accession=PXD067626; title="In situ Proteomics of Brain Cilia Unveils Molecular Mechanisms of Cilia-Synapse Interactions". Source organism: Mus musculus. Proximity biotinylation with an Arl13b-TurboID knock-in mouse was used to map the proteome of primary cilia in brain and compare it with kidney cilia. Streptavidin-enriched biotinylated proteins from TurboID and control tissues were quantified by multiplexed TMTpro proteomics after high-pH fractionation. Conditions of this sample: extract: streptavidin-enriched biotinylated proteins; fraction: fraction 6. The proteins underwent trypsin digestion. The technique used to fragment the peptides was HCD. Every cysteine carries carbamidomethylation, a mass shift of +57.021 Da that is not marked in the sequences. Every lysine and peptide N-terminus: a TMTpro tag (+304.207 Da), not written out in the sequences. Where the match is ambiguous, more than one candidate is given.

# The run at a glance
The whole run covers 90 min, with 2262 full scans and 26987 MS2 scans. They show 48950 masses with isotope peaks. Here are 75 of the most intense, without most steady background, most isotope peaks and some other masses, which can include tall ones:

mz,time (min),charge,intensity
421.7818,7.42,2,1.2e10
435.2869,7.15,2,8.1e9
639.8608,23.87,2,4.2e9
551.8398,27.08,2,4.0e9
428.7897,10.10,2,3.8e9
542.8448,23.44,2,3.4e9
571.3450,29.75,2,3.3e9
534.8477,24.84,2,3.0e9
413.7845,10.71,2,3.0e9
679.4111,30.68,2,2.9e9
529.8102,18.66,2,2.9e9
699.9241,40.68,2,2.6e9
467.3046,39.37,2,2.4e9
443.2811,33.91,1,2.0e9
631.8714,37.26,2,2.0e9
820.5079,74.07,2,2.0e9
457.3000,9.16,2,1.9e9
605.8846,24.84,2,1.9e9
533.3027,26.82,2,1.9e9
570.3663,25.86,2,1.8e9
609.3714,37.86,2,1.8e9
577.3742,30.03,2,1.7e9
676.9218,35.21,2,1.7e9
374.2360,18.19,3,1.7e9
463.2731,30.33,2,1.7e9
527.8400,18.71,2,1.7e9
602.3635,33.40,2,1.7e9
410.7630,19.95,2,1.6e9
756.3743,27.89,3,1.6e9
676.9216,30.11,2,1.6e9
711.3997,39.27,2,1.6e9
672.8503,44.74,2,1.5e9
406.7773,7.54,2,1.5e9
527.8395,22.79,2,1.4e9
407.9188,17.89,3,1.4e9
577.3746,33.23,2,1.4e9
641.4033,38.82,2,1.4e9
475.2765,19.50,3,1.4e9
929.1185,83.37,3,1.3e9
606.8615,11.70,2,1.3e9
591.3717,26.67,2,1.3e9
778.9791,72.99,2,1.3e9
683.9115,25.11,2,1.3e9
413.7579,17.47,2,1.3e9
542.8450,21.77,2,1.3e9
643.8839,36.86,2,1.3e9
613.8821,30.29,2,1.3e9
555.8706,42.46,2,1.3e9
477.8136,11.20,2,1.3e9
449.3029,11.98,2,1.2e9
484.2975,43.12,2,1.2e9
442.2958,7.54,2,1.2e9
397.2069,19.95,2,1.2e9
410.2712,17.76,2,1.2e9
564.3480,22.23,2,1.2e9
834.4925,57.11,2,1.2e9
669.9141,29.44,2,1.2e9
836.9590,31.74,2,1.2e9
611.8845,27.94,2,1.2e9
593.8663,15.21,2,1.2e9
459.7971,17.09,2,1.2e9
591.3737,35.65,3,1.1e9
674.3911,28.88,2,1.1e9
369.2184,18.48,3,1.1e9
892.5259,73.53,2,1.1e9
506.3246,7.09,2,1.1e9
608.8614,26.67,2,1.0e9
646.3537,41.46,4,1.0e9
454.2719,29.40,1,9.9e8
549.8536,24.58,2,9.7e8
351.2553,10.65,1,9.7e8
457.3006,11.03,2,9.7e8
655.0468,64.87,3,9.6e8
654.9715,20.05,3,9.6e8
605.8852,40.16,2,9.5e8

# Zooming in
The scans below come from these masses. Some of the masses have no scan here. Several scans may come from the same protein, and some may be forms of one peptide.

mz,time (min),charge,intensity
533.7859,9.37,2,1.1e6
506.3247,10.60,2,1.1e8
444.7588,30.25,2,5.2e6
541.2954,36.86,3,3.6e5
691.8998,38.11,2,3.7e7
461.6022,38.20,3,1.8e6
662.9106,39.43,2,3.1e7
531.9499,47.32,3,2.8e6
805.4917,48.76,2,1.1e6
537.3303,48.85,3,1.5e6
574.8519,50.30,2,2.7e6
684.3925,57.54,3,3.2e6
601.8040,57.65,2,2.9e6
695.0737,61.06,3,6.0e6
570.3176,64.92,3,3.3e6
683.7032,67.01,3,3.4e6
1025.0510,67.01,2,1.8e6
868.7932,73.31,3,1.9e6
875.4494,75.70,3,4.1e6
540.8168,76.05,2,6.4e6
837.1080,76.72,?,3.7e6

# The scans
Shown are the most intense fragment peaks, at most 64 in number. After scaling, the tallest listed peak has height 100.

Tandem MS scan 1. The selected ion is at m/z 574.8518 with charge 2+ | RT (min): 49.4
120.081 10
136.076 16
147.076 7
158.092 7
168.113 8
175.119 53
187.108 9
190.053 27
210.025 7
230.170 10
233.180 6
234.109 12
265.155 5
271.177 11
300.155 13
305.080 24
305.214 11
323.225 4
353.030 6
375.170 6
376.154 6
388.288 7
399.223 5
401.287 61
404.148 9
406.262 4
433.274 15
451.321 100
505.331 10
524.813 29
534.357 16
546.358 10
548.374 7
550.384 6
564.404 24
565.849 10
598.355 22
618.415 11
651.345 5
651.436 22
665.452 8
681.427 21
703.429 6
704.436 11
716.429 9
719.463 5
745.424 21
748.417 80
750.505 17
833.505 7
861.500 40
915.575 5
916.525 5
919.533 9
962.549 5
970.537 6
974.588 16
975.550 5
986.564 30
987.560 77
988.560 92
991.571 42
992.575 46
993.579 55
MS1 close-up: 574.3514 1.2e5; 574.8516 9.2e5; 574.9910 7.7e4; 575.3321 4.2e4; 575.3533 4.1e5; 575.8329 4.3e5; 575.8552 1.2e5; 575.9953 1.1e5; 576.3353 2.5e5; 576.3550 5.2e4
Candidates:
  QISDLIR: 90%
From: Bridge-like lipid transfer protein family member 1 (Bltp1, A2AAE1)
Ions assigned:
| m/z | ion |
|---|---|
| 175.119 | y1 |
| 401.287 | y3 |
| 716.429 | y6 |
| 433.274 | b1 |
| 546.358 | b2 |
| 748.417 | b4 |
| 861.500 | b5 |
| 974.588 | b6 |
| 158.092 | y1-NH3 |
| 271.177 | y2-NH3 |
| 833.505 | a5 |
| 565.849 | parent-H2O²⁺ |
| 305.214 | tag ion |

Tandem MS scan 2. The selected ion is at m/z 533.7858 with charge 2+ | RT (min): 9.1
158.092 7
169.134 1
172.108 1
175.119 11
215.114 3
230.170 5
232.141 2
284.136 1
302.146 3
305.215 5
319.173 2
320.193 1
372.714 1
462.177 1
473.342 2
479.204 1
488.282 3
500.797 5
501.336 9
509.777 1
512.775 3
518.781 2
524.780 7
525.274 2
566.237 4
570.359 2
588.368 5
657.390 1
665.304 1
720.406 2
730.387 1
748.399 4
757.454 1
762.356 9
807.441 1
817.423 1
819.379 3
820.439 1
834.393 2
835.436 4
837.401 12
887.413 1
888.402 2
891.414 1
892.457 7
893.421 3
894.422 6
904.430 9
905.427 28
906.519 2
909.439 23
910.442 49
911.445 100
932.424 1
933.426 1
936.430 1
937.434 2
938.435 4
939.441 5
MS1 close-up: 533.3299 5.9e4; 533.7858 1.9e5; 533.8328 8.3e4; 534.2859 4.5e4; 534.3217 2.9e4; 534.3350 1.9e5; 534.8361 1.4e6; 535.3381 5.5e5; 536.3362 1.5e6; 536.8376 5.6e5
Candidates:
  PVSCSGR: 99%
From: Actin nucleation-promoting factor WASL (Wasl, Q91YD9)
Ions assigned:
| m/z | ion |
|---|---|
| 175.119 | y1 |
| 232.141 | y2 |
| 319.173 | y3 |
| 479.204 | y4 |
| 566.237 | y5 |
| 665.304 | y6 |
| 501.336 | b2 |
| 588.368 | b3 |
| 748.399 | b4 |
| 835.436 | b5 |
| 892.457 | b6 |
| 158.092 | y1-NH3 |
| 215.114 | y2-NH3 |
| 302.146 | y3-NH3 |
| 462.177 | y4-NH3 |
| 570.359 | b3-H2O |
| 730.387 | b4-H2O |
| 817.423 | b5-H2O |
| 473.342 | a2 |
| 720.406 | a4 |
| 807.441 | a5 |
| 524.780 | parent-H2O²⁺ |
| 525.274 | parent-NH3²⁺ |
| 305.215 | tag ion |

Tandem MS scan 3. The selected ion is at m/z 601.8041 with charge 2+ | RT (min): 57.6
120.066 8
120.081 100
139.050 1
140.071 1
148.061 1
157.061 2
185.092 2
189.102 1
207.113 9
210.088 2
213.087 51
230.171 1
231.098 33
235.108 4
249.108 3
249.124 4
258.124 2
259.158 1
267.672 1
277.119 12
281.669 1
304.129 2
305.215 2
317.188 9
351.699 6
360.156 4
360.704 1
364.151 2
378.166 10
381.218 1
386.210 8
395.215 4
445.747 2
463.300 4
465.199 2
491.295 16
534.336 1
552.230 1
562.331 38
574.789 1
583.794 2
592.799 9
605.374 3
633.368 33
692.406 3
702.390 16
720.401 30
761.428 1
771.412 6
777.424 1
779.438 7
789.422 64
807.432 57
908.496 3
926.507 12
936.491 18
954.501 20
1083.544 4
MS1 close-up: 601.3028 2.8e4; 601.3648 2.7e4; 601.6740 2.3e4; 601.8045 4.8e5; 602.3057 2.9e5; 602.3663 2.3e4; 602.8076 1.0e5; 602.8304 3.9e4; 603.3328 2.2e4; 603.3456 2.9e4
Candidates:
  WAASSFET: 99%
From: Leucine carboxyl methyltransferase 1 (Lcmt1, A2RTH5)
Ions assigned:
| m/z | ion |
|---|---|
| 120.066 | y1 |
| 249.108 | y2 |
| 491.295 | b1 |
| 562.331 | b2 |
| 633.368 | b3 |
| 720.401 | b4 |
| 807.432 | b5 |
| 954.501 | b6 |
| 1083.544 | b7 |
| 231.098 | y2-H2O |
| 378.166 | y3-H2O |
| 465.199 | y4-H2O |
| 552.230 | y5-H2O |
| 702.390 | b4-H2O |
| 789.422 | b5-H2O |
| 936.491 | b6-H2O |
| 463.300 | a1 |
| 534.336 | a2 |
| 605.374 | a3 |
| 692.406 | a4 |
| 779.438 | a5 |
| 926.507 | a6 |
| 592.799 | parent-H2O²⁺ |
| 207.113 | internal SF-CO |
| 235.108 | internal SF |
| 249.124 | internal FE-CO |
| 277.119 | internal FE |
| 364.151 | internal SFE |
| 120.081 | immonium F |
| 305.215 | tag ion |

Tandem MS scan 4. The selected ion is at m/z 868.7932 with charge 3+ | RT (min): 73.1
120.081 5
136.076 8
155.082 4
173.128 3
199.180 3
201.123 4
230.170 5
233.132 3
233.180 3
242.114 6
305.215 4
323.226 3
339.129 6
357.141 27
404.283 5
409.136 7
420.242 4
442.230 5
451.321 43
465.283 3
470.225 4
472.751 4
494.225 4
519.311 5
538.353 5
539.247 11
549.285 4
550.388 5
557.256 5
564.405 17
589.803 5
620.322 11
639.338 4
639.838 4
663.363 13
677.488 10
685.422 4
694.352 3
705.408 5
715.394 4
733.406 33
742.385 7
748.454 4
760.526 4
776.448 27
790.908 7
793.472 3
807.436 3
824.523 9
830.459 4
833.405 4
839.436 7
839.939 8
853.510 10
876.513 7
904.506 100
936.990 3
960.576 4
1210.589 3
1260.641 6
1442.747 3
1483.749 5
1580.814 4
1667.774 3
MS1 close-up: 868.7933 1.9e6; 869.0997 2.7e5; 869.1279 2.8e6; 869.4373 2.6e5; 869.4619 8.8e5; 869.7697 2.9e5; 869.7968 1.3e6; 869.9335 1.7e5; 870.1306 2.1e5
Candidates:
  DEALPPPPPPEFCPAFSK: 99%
From: E3 ubiquitin-protein ligase UBR1 (Ubr1, O70481)
Ions assigned:
| m/z | ion |
|---|---|
| 451.321 | y1 |
| 538.353 | y2 |
| 685.422 | y3 |
| 853.510 | y5 |
| 1483.749 | y10 |
| 742.385 | y10²⁺ |
| 1580.814 | y11 |
| 790.908 | y11²⁺ |
| 839.436 | y12²⁺ |
| 420.242 | b1 |
| 549.285 | b2 |
| 620.322 | b3 |
| 733.406 | b4 |
| 830.459 | b5 |
| 715.394 | b4-H2O |
| 705.408 | a4 |
| 120.081 | immonium F |
| 305.215 | tag ion |
| 839.939 | y12²⁺+i |

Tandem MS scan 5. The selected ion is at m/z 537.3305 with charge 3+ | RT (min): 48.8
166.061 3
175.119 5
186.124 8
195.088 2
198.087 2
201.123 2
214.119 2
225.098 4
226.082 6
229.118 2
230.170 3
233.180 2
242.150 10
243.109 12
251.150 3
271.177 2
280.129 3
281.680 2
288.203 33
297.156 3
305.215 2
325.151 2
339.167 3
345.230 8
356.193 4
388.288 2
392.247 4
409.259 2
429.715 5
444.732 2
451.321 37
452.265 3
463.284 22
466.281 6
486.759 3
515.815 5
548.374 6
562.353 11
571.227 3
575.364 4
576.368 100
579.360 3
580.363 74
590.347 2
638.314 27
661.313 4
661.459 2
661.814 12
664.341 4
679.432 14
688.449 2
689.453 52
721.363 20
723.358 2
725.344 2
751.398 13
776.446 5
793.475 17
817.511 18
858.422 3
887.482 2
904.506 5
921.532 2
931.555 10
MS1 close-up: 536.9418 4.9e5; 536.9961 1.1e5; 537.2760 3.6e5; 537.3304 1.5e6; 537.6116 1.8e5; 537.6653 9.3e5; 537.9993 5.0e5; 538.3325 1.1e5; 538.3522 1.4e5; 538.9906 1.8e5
Candidates:
  SAIIQNVEK: 99%
From: 1-phosphatidylinositol 4,5-bisphosphate phosphodiesterase gamma-1 (Plcg1, Q62077)
Ions assigned:
| m/z | ion |
|---|---|
| 451.321 | y1 |
| 580.363 | y2 |
| 679.432 | y3 |
| 793.475 | y4 |
| 921.532 | y5 |
| 392.247 | b1 |
| 463.284 | b2 |
| 576.368 | b3 |
| 689.453 | b4 |
| 817.511 | b5 |
| 931.555 | b6 |
| 562.353 | y2-H2O |
| 281.680 | y2-H2O²⁺ |
| 776.446 | y4-NH3 |
| 904.506 | y5-NH3 |
| 452.265 | y5-H2O²⁺ |
| 548.374 | a3 |
| 661.459 | a4 |
| 186.124 | internal NV-CO |
| 201.123 | internal VE-CO |
| 214.119 | internal NV |
| 229.118 | internal VE |
| 242.150 | internal IQ |
| 243.109 | internal QN |
| 356.193 | internal IQN |
| 305.215 | tag ion |

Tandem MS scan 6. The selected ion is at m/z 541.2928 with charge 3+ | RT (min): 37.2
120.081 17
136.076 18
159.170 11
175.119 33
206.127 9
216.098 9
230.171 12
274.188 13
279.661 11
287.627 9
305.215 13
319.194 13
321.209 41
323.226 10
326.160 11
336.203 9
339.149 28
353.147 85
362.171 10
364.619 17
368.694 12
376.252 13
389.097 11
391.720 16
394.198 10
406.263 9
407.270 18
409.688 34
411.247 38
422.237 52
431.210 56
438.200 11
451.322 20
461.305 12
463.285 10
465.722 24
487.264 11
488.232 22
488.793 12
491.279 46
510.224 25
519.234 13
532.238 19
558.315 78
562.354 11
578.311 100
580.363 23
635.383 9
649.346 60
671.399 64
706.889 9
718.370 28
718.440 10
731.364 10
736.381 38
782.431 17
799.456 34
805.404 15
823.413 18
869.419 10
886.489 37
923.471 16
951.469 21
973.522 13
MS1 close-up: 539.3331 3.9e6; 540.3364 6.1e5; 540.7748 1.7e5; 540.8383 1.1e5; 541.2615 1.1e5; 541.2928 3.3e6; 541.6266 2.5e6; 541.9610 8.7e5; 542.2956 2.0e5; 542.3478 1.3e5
Candidates:
  ASDASSQLFHVR: 99%
From: 1-phosphatidylinositol 4,5-bisphosphate phosphodiesterase gamma-1 (Plcg1, Q62077)
Ions assigned:
| m/z | ion |
|---|---|
| 175.119 | y1 |
| 274.188 | y2 |
| 411.247 | y3 |
| 206.127 | y3²⁺ |
| 558.315 | y4 |
| 279.661 | y4²⁺ |
| 671.399 | y5 |
| 336.203 | y5²⁺ |
| 799.456 | y6 |
| 886.489 | y7 |
| 973.522 | y8 |
| 487.264 | y8²⁺ |
| 376.252 | b1 |
| 463.285 | b2 |
| 578.311 | b3 |
| 649.346 | b4 |
| 736.381 | b5 |
| 823.413 | b6 |
| 951.469 | b7 |
| 782.431 | y6-NH3 |
| 391.720 | y6-NH3²⁺ |
| 718.370 | b5-H2O |
| 805.404 | b6-H2O |
| 923.471 | a7 |
| 216.098 | internal SQ |
| 120.081 | immonium F |
| 305.215 | tag ion |

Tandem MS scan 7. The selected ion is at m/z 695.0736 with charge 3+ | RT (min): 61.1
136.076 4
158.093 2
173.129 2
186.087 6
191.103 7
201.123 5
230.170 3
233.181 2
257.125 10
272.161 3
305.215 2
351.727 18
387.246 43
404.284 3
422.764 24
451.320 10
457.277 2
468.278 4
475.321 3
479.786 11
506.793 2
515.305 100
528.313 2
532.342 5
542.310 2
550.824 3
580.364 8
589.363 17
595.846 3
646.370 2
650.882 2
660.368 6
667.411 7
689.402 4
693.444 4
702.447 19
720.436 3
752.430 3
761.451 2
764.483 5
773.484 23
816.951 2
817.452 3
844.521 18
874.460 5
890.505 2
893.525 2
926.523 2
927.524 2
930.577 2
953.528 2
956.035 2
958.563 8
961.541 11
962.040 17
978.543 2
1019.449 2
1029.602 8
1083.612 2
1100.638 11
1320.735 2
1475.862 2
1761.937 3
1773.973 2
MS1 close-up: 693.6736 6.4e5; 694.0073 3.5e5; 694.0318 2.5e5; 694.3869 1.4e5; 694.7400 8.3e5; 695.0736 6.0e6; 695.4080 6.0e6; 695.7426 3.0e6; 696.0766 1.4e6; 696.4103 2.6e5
Candidates:
  LRYPINEEALEK: 90%
From: 1-phosphatidylinositol 4,5-bisphosphate phosphodiesterase gamma-1 (Plcg1, Q62077)
Ions assigned:
| m/z | ion |
|---|---|
| 451.320 | y1 |
| 580.364 | y2 |
| 693.444 | y3 |
| 764.483 | y4 |
| 893.525 | y5 |
| 595.846 | b7²⁺ |
| 660.368 | b8²⁺ |
| 752.430 | b10²⁺ |
| 816.951 | b11²⁺ |
| 720.436 | b3-NH3 |
| 930.577 | b5-NH3 |
| 689.402 | parent-NH3³⁺ |
| 136.076 | immonium Y |
| 305.215 | tag ion |
| 817.452 | b11²⁺+i |

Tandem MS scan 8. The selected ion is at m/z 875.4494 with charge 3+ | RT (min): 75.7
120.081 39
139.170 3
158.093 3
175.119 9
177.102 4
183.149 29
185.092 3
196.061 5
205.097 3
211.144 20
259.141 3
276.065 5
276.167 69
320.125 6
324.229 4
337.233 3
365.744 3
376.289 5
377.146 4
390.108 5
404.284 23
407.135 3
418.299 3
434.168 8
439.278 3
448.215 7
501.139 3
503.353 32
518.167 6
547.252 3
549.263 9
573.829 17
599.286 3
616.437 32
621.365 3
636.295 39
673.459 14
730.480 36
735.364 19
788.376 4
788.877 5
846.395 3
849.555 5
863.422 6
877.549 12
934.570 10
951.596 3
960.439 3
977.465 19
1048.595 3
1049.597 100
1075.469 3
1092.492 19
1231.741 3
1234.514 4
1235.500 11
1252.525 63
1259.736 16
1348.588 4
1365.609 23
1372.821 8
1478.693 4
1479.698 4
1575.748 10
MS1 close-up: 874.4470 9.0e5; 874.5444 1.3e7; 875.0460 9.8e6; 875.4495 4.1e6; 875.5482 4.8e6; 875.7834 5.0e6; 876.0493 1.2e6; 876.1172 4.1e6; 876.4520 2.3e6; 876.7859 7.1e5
Candidates:
  VVIGGFGDPLICDNQVSTGDTR: 99%
From: Agrin (Agrn, M0QWP1)
Ions assigned:
| m/z | ion |
|---|---|
| 175.119 | y1 |
| 276.167 | y2 |
| 448.215 | y4 |
| 549.263 | y5 |
| 636.295 | y6 |
| 735.364 | y7 |
| 863.422 | y8 |
| 977.465 | y9 |
| 1092.492 | y10 |
| 1252.525 | y11 |
| 1365.609 | y12 |
| 1478.693 | y13 |
| 1575.748 | y14 |
| 788.376 | y14²⁺ |
| 404.284 | b1 |
| 503.353 | b2 |
| 616.437 | b3 |
| 673.459 | b4 |
| 730.480 | b5 |
| 877.549 | b6 |
| 934.570 | b7 |
| 1049.597 | b8 |
| 1259.736 | b10 |
| 1372.821 | b11 |
| 158.093 | y1-NH3 |
| 259.141 | y2-NH3 |
| 846.395 | y8-NH3 |
| 960.439 | y9-NH3 |
| 1075.469 | y10-NH3 |
| 1234.514 | y11-H2O |
| 1235.500 | y11-NH3 |
| 1348.588 | y12-NH3 |
| 376.289 | a1 |
| 849.555 | a6 |
| 1231.741 | a10 |
| 177.102 | internal GF-CO |
| 183.149 | internal PL-CO |
| 205.097 | internal GF |
| 211.144 | internal PL |
| 276.065 | internal CD |
| 320.125 | internal FGD |
| 324.229 | internal PLI |
| 377.146 | internal GFGD |
| 390.108 | internal CDN |
| 518.167 | internal CDNQ |
| 599.286 | internal PLICD |
| 120.081 | immonium F |
| 788.877 | y14²⁺+i |
| 1479.698 | y13+i |

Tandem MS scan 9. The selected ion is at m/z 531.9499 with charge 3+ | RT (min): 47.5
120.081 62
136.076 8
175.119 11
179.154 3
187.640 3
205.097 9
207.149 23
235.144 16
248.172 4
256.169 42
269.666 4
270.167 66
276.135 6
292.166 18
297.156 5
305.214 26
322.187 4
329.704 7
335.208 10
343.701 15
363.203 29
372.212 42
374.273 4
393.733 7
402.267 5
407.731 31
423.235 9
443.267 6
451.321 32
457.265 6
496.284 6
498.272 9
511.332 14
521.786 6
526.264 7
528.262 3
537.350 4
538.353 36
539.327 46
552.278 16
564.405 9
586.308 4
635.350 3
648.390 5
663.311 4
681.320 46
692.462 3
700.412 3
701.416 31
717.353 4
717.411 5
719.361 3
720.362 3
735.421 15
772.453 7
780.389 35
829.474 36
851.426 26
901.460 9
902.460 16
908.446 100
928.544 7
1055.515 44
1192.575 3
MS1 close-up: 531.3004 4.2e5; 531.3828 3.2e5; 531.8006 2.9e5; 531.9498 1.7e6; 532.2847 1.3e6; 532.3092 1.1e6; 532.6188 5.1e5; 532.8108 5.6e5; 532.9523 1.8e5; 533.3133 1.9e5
Candidates:
  PHFGAVEETFR: 99%
From: Hydroxysteroid dehydrogenase-like protein 2 (Hsdl2, Q2TPA8)
Ions assigned:
| m/z | ion |
|---|---|
| 175.119 | y1 |
| 322.187 | y2 |
| 423.235 | y3 |
| 552.278 | y4 |
| 681.320 | y5 |
| 780.389 | y6 |
| 851.426 | y7 |
| 908.446 | y8 |
| 1055.515 | y9 |
| 528.262 | y9²⁺ |
| 1192.575 | y10 |
| 402.267 | b1 |
| 539.327 | b2 |
| 270.167 | b2²⁺ |
| 343.701 | b3²⁺ |
| 372.212 | b4²⁺ |
| 407.731 | b5²⁺ |
| 457.265 | b6²⁺ |
| 521.786 | b7²⁺ |
| 586.308 | b8²⁺ |
| 663.311 | y5-H2O |
| 363.203 | b4-H2O²⁺ |
| 374.273 | a1 |
| 511.332 | a2 |
| 205.097 | internal FG |
| 276.135 | internal FGA |
| 120.081 | immonium F |
| 305.214 | tag ion |

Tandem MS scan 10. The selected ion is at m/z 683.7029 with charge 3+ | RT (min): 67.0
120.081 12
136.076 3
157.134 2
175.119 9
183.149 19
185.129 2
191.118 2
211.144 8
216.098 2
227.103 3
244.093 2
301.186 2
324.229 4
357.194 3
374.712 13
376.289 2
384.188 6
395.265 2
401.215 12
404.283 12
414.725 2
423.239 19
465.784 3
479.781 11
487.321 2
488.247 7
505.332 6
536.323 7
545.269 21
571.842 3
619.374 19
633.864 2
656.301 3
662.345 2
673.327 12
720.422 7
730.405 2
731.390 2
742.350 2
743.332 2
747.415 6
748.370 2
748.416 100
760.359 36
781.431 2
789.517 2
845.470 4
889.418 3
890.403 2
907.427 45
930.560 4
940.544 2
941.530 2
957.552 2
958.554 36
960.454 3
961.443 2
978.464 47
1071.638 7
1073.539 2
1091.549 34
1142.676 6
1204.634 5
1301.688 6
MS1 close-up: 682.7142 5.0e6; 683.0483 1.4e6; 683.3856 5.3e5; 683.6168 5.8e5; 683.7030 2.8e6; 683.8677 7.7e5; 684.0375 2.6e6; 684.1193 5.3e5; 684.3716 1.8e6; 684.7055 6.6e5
Candidates:
  VTNEPILAFSQGSPER: 99%
From: Delta-1-pyrroline-5-carboxylate dehydrogenase, mitochondrial (Aldh4a1, Q8CHT0)
Ions assigned:
| m/z | ion |
|---|---|
| 175.119 | y1 |
| 401.215 | y3 |
| 488.247 | y4 |
| 545.269 | y5 |
| 673.327 | y6 |
| 760.359 | y7 |
| 907.427 | y8 |
| 978.464 | y9 |
| 1091.549 | y10 |
| 1204.634 | y11 |
| 1301.688 | y12 |
| 404.283 | b1 |
| 505.332 | b2 |
| 619.374 | b3 |
| 748.416 | b4 |
| 845.470 | b5 |
| 958.554 | b6 |
| 1071.638 | b7 |
| 1142.676 | b8 |
| 384.188 | y3-NH3 |
| 656.301 | y6-NH3 |
| 742.350 | y7-H2O |
| 743.332 | y7-NH3 |
| 889.418 | y8-H2O |
| 890.403 | y8-NH3 |
| 960.454 | y9-H2O |
| 961.443 | y9-NH3 |
| 1073.539 | y10-H2O |
| 487.321 | b2-H2O |
| 730.405 | b4-H2O |
| 731.390 | b4-NH3 |
| 940.544 | b6-H2O |
| 941.530 | b6-NH3 |
| 376.289 | a1 |
| 720.422 | a4 |
| 930.560 | a6 |
| 157.134 | internal LA-CO |
| 183.149 | internal PI-CO |
| 185.129 | internal LA |
| 211.144 | internal PI |
| 216.098 | internal TN |
| 227.103 | internal EP |
| 244.093 | internal NE |
| 324.229 | internal PIL |
| 395.265 | internal PILA |
| 120.081 | immonium F |

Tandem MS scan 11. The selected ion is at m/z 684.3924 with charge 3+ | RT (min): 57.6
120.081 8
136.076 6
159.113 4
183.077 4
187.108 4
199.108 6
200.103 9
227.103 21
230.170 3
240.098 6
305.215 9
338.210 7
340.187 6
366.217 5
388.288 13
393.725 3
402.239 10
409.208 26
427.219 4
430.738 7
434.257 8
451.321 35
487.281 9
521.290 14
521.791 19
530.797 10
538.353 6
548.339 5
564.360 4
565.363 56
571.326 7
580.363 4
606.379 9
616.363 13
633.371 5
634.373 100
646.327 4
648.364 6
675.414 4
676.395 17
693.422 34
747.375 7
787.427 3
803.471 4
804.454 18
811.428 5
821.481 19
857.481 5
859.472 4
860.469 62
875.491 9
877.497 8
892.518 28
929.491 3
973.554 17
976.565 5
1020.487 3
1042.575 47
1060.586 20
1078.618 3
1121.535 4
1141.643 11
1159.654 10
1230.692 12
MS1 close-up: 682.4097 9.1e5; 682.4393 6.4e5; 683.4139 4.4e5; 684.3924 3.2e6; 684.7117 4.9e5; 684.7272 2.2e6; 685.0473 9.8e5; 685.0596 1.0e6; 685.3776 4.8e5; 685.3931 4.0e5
Candidates:
  ESLPELSVAQQNK: 99%
From: COP9 signalosome complex subunit 7b (Cops7b, Q8BV13)
Ions assigned:
| m/z | ion |
|---|---|
| 451.321 | y1 |
| 565.363 | y2 |
| 693.422 | y3 |
| 821.481 | y4 |
| 892.518 | y5 |
| 1078.618 | y7 |
| 434.257 | b1 |
| 521.290 | b2 |
| 634.373 | b3 |
| 860.469 | b5 |
| 973.554 | b6 |
| 1060.586 | b7 |
| 1159.654 | b8 |
| 1230.692 | b9 |
| 548.339 | y2-NH3 |
| 675.414 | y3-H2O |
| 676.395 | y3-NH3 |
| 803.471 | y4-H2O |
| 804.454 | y4-NH3 |
| 875.491 | y5-NH3 |
| 616.363 | b3-H2O |
| 1042.575 | b7-H2O |
| 1141.643 | b8-H2O |
| 606.379 | a3 |
| 159.113 | internal SV-CO |
| 187.108 | internal SV |
| 199.108 | internal PE-CO |
| 200.103 | internal AQ |
| 227.103 | internal PE |
| 340.187 | internal LPE |
| 427.219 | internal SLPE |
| 305.215 | tag ion |

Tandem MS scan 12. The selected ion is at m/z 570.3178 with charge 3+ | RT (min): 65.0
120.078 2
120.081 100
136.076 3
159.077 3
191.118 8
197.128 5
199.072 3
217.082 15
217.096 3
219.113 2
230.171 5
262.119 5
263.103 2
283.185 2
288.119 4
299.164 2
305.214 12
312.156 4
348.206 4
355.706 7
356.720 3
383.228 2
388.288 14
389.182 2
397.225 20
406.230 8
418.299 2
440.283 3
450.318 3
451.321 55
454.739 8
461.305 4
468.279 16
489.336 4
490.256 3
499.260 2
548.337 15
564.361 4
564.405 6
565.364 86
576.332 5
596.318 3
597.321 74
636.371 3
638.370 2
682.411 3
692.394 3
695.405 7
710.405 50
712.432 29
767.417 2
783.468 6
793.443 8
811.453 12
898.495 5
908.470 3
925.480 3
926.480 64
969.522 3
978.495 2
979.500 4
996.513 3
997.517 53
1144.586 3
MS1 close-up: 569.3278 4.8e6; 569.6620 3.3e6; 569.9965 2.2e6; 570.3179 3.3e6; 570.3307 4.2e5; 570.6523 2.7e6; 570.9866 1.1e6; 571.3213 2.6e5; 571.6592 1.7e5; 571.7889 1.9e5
Candidates:
  YELTDAFNK: 99%
From: E3 ubiquitin-protein ligase UBR1 (Ubr1, O70481)
Ions assigned:
| m/z | ion |
|---|---|
| 451.321 | y1 |
| 565.364 | y2 |
| 283.185 | y2²⁺ |
| 712.432 | y3 |
| 356.720 | y3²⁺ |
| 783.468 | y4 |
| 898.495 | y5 |
| 468.279 | b1 |
| 597.321 | b2 |
| 710.405 | b3 |
| 811.453 | b4 |
| 926.480 | b5 |
| 997.517 | b6 |
| 1144.586 | b7 |
| 548.337 | y2-NH3 |
| 695.405 | y3-NH3 |
| 348.206 | y3-NH3²⁺ |
| 692.394 | b3-H2O |
| 793.443 | b4-H2O |
| 908.470 | b5-H2O |
| 979.500 | b6-H2O |
| 440.283 | a1 |
| 682.411 | a3 |
| 969.522 | a6 |
| 191.118 | internal AF-CO |
| 199.072 | internal TD-H2O |
| 217.082 | internal TD |
| 219.113 | internal AF |
| 262.119 | internal FN |
| 288.119 | internal TDA |
| 120.081 | immonium F |
| 136.076 | immonium Y |
| 305.214 | tag ion |

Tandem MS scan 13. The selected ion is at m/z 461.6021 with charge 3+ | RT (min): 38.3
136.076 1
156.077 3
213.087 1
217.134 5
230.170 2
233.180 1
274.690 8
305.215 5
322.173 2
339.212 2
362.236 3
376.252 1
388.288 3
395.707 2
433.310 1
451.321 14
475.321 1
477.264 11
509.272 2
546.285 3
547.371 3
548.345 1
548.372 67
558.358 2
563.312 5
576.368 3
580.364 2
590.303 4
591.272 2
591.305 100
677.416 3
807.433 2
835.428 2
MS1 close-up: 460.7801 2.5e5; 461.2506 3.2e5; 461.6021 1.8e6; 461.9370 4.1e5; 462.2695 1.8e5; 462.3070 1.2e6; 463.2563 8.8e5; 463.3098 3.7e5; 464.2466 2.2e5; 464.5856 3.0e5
Candidates:
  GDNPFPK: 95%
From: Aldo-keto reductase family 1 member A1 (Akr1a1, Q9JII6)
Ions assigned:
| m/z | ion |
|---|---|
| 451.321 | y1 |
| 548.372 | y2 |
| 274.690 | y2²⁺ |
| 362.236 | b1 |
| 477.264 | b2 |
| 591.305 | b3 |
| 835.428 | b5 |
| 433.310 | y1-H2O |
| 563.312 | a3 |
| 807.433 | a5 |
| 305.215 | tag ion |

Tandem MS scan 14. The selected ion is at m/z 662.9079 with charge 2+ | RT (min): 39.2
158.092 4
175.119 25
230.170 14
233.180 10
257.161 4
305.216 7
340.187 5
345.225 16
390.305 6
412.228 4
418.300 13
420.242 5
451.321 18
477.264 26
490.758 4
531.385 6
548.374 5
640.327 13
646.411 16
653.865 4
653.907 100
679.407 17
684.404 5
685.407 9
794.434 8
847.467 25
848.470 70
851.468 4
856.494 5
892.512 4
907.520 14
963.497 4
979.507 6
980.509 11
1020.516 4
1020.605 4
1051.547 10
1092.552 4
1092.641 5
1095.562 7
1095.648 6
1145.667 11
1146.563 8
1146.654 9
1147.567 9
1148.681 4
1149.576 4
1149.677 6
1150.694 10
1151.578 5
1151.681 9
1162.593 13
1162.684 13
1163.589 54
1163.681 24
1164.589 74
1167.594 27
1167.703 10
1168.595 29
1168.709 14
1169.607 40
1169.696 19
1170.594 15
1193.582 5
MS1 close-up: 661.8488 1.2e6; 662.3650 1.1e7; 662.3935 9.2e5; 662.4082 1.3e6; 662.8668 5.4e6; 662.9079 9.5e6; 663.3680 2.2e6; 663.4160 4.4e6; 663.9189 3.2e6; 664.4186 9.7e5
Candidates: unidentified

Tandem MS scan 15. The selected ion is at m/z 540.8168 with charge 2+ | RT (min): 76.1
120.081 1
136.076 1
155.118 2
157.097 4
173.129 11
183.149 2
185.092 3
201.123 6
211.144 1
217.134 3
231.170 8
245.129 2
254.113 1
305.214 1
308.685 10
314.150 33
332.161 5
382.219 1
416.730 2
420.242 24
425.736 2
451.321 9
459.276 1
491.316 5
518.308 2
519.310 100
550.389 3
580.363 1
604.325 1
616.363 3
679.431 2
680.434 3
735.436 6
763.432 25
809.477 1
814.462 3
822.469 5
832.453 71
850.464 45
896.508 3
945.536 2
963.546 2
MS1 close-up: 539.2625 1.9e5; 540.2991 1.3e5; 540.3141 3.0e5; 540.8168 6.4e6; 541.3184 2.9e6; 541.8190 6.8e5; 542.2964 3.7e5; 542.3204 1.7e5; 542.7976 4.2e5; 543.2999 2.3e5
Candidates:
  DVPFSIV: 99%
From: Mitochondrial glutamate carrier 1 (Slc25a22, Q9D6M3)
Ions assigned:
| m/z | ion |
|---|---|
| 231.170 | y2 |
| 420.242 | b1 |
| 519.310 | b2 |
| 616.363 | b3 |
| 763.432 | b4 |
| 850.464 | b5 |
| 963.546 | b6 |
| 832.453 | b5-H2O |
| 945.536 | b6-H2O |
| 491.316 | a2 |
| 735.436 | a4 |
| 822.469 | a5 |
| 173.129 | internal SI-CO |
| 201.123 | internal SI |
| 217.134 | internal PF-CO |
| 245.129 | internal PF |
| 314.150 | internal PFS-H2O |
| 332.161 | internal PFS |
| 120.081 | immonium F |
| 305.214 | tag ion |

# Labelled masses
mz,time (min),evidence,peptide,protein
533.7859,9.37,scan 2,PVSCSGR,Wasl
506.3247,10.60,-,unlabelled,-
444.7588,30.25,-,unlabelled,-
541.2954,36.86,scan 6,ASDASSQLFHVR,Plcg1
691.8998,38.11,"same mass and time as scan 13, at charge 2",GDNPFPK,Akr1a1
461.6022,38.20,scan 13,GDNPFPK,Akr1a1
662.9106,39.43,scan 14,unlabelled,-
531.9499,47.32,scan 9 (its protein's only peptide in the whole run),PHFGAVEETFR,Hsdl2 (rests on one peptide)
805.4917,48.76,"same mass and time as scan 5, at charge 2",SAIIQNVEK,Plcg1
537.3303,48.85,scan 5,SAIIQNVEK,Plcg1
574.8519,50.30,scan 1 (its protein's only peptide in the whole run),QISDLIR,Bltp1 (rests on one peptide)
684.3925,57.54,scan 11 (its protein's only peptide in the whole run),ESLPELSVAQQNK,Cops7b (rests on one peptide)
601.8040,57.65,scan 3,WAASSFET,Lcmt1
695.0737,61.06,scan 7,LRYPINEEALEK,Plcg1
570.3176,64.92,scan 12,YELTDAFNK,Ubr1
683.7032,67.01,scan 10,VTNEPILAFSQGSPER,Aldh4a1
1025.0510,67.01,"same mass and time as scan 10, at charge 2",VTNEPILAFSQGSPER,Aldh4a1
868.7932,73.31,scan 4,DEALPPPPPPEFCPAFSK,Ubr1
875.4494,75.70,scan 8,VVIGGFGDPLICDNQVSTGDTR,Agrn
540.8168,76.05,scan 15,DVPFSIV,Slc25a22
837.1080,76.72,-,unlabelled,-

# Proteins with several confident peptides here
- Scans 4 and 12: 2 peptides of E3 ubiquitin-protein ligase UBR1 (Ubr1, O70481). These scans cover residues 715-723 and 860-877 of its 1757 residues.
- Scans 5, 6 and 7: 3 peptides of 1-phosphatidylinositol 4,5-bisphosphate phosphodiesterase gamma-1 (Plcg1, Q62077). These scans cover residues 752-763, 815-823 and 1232-1243 of its 1302 residues.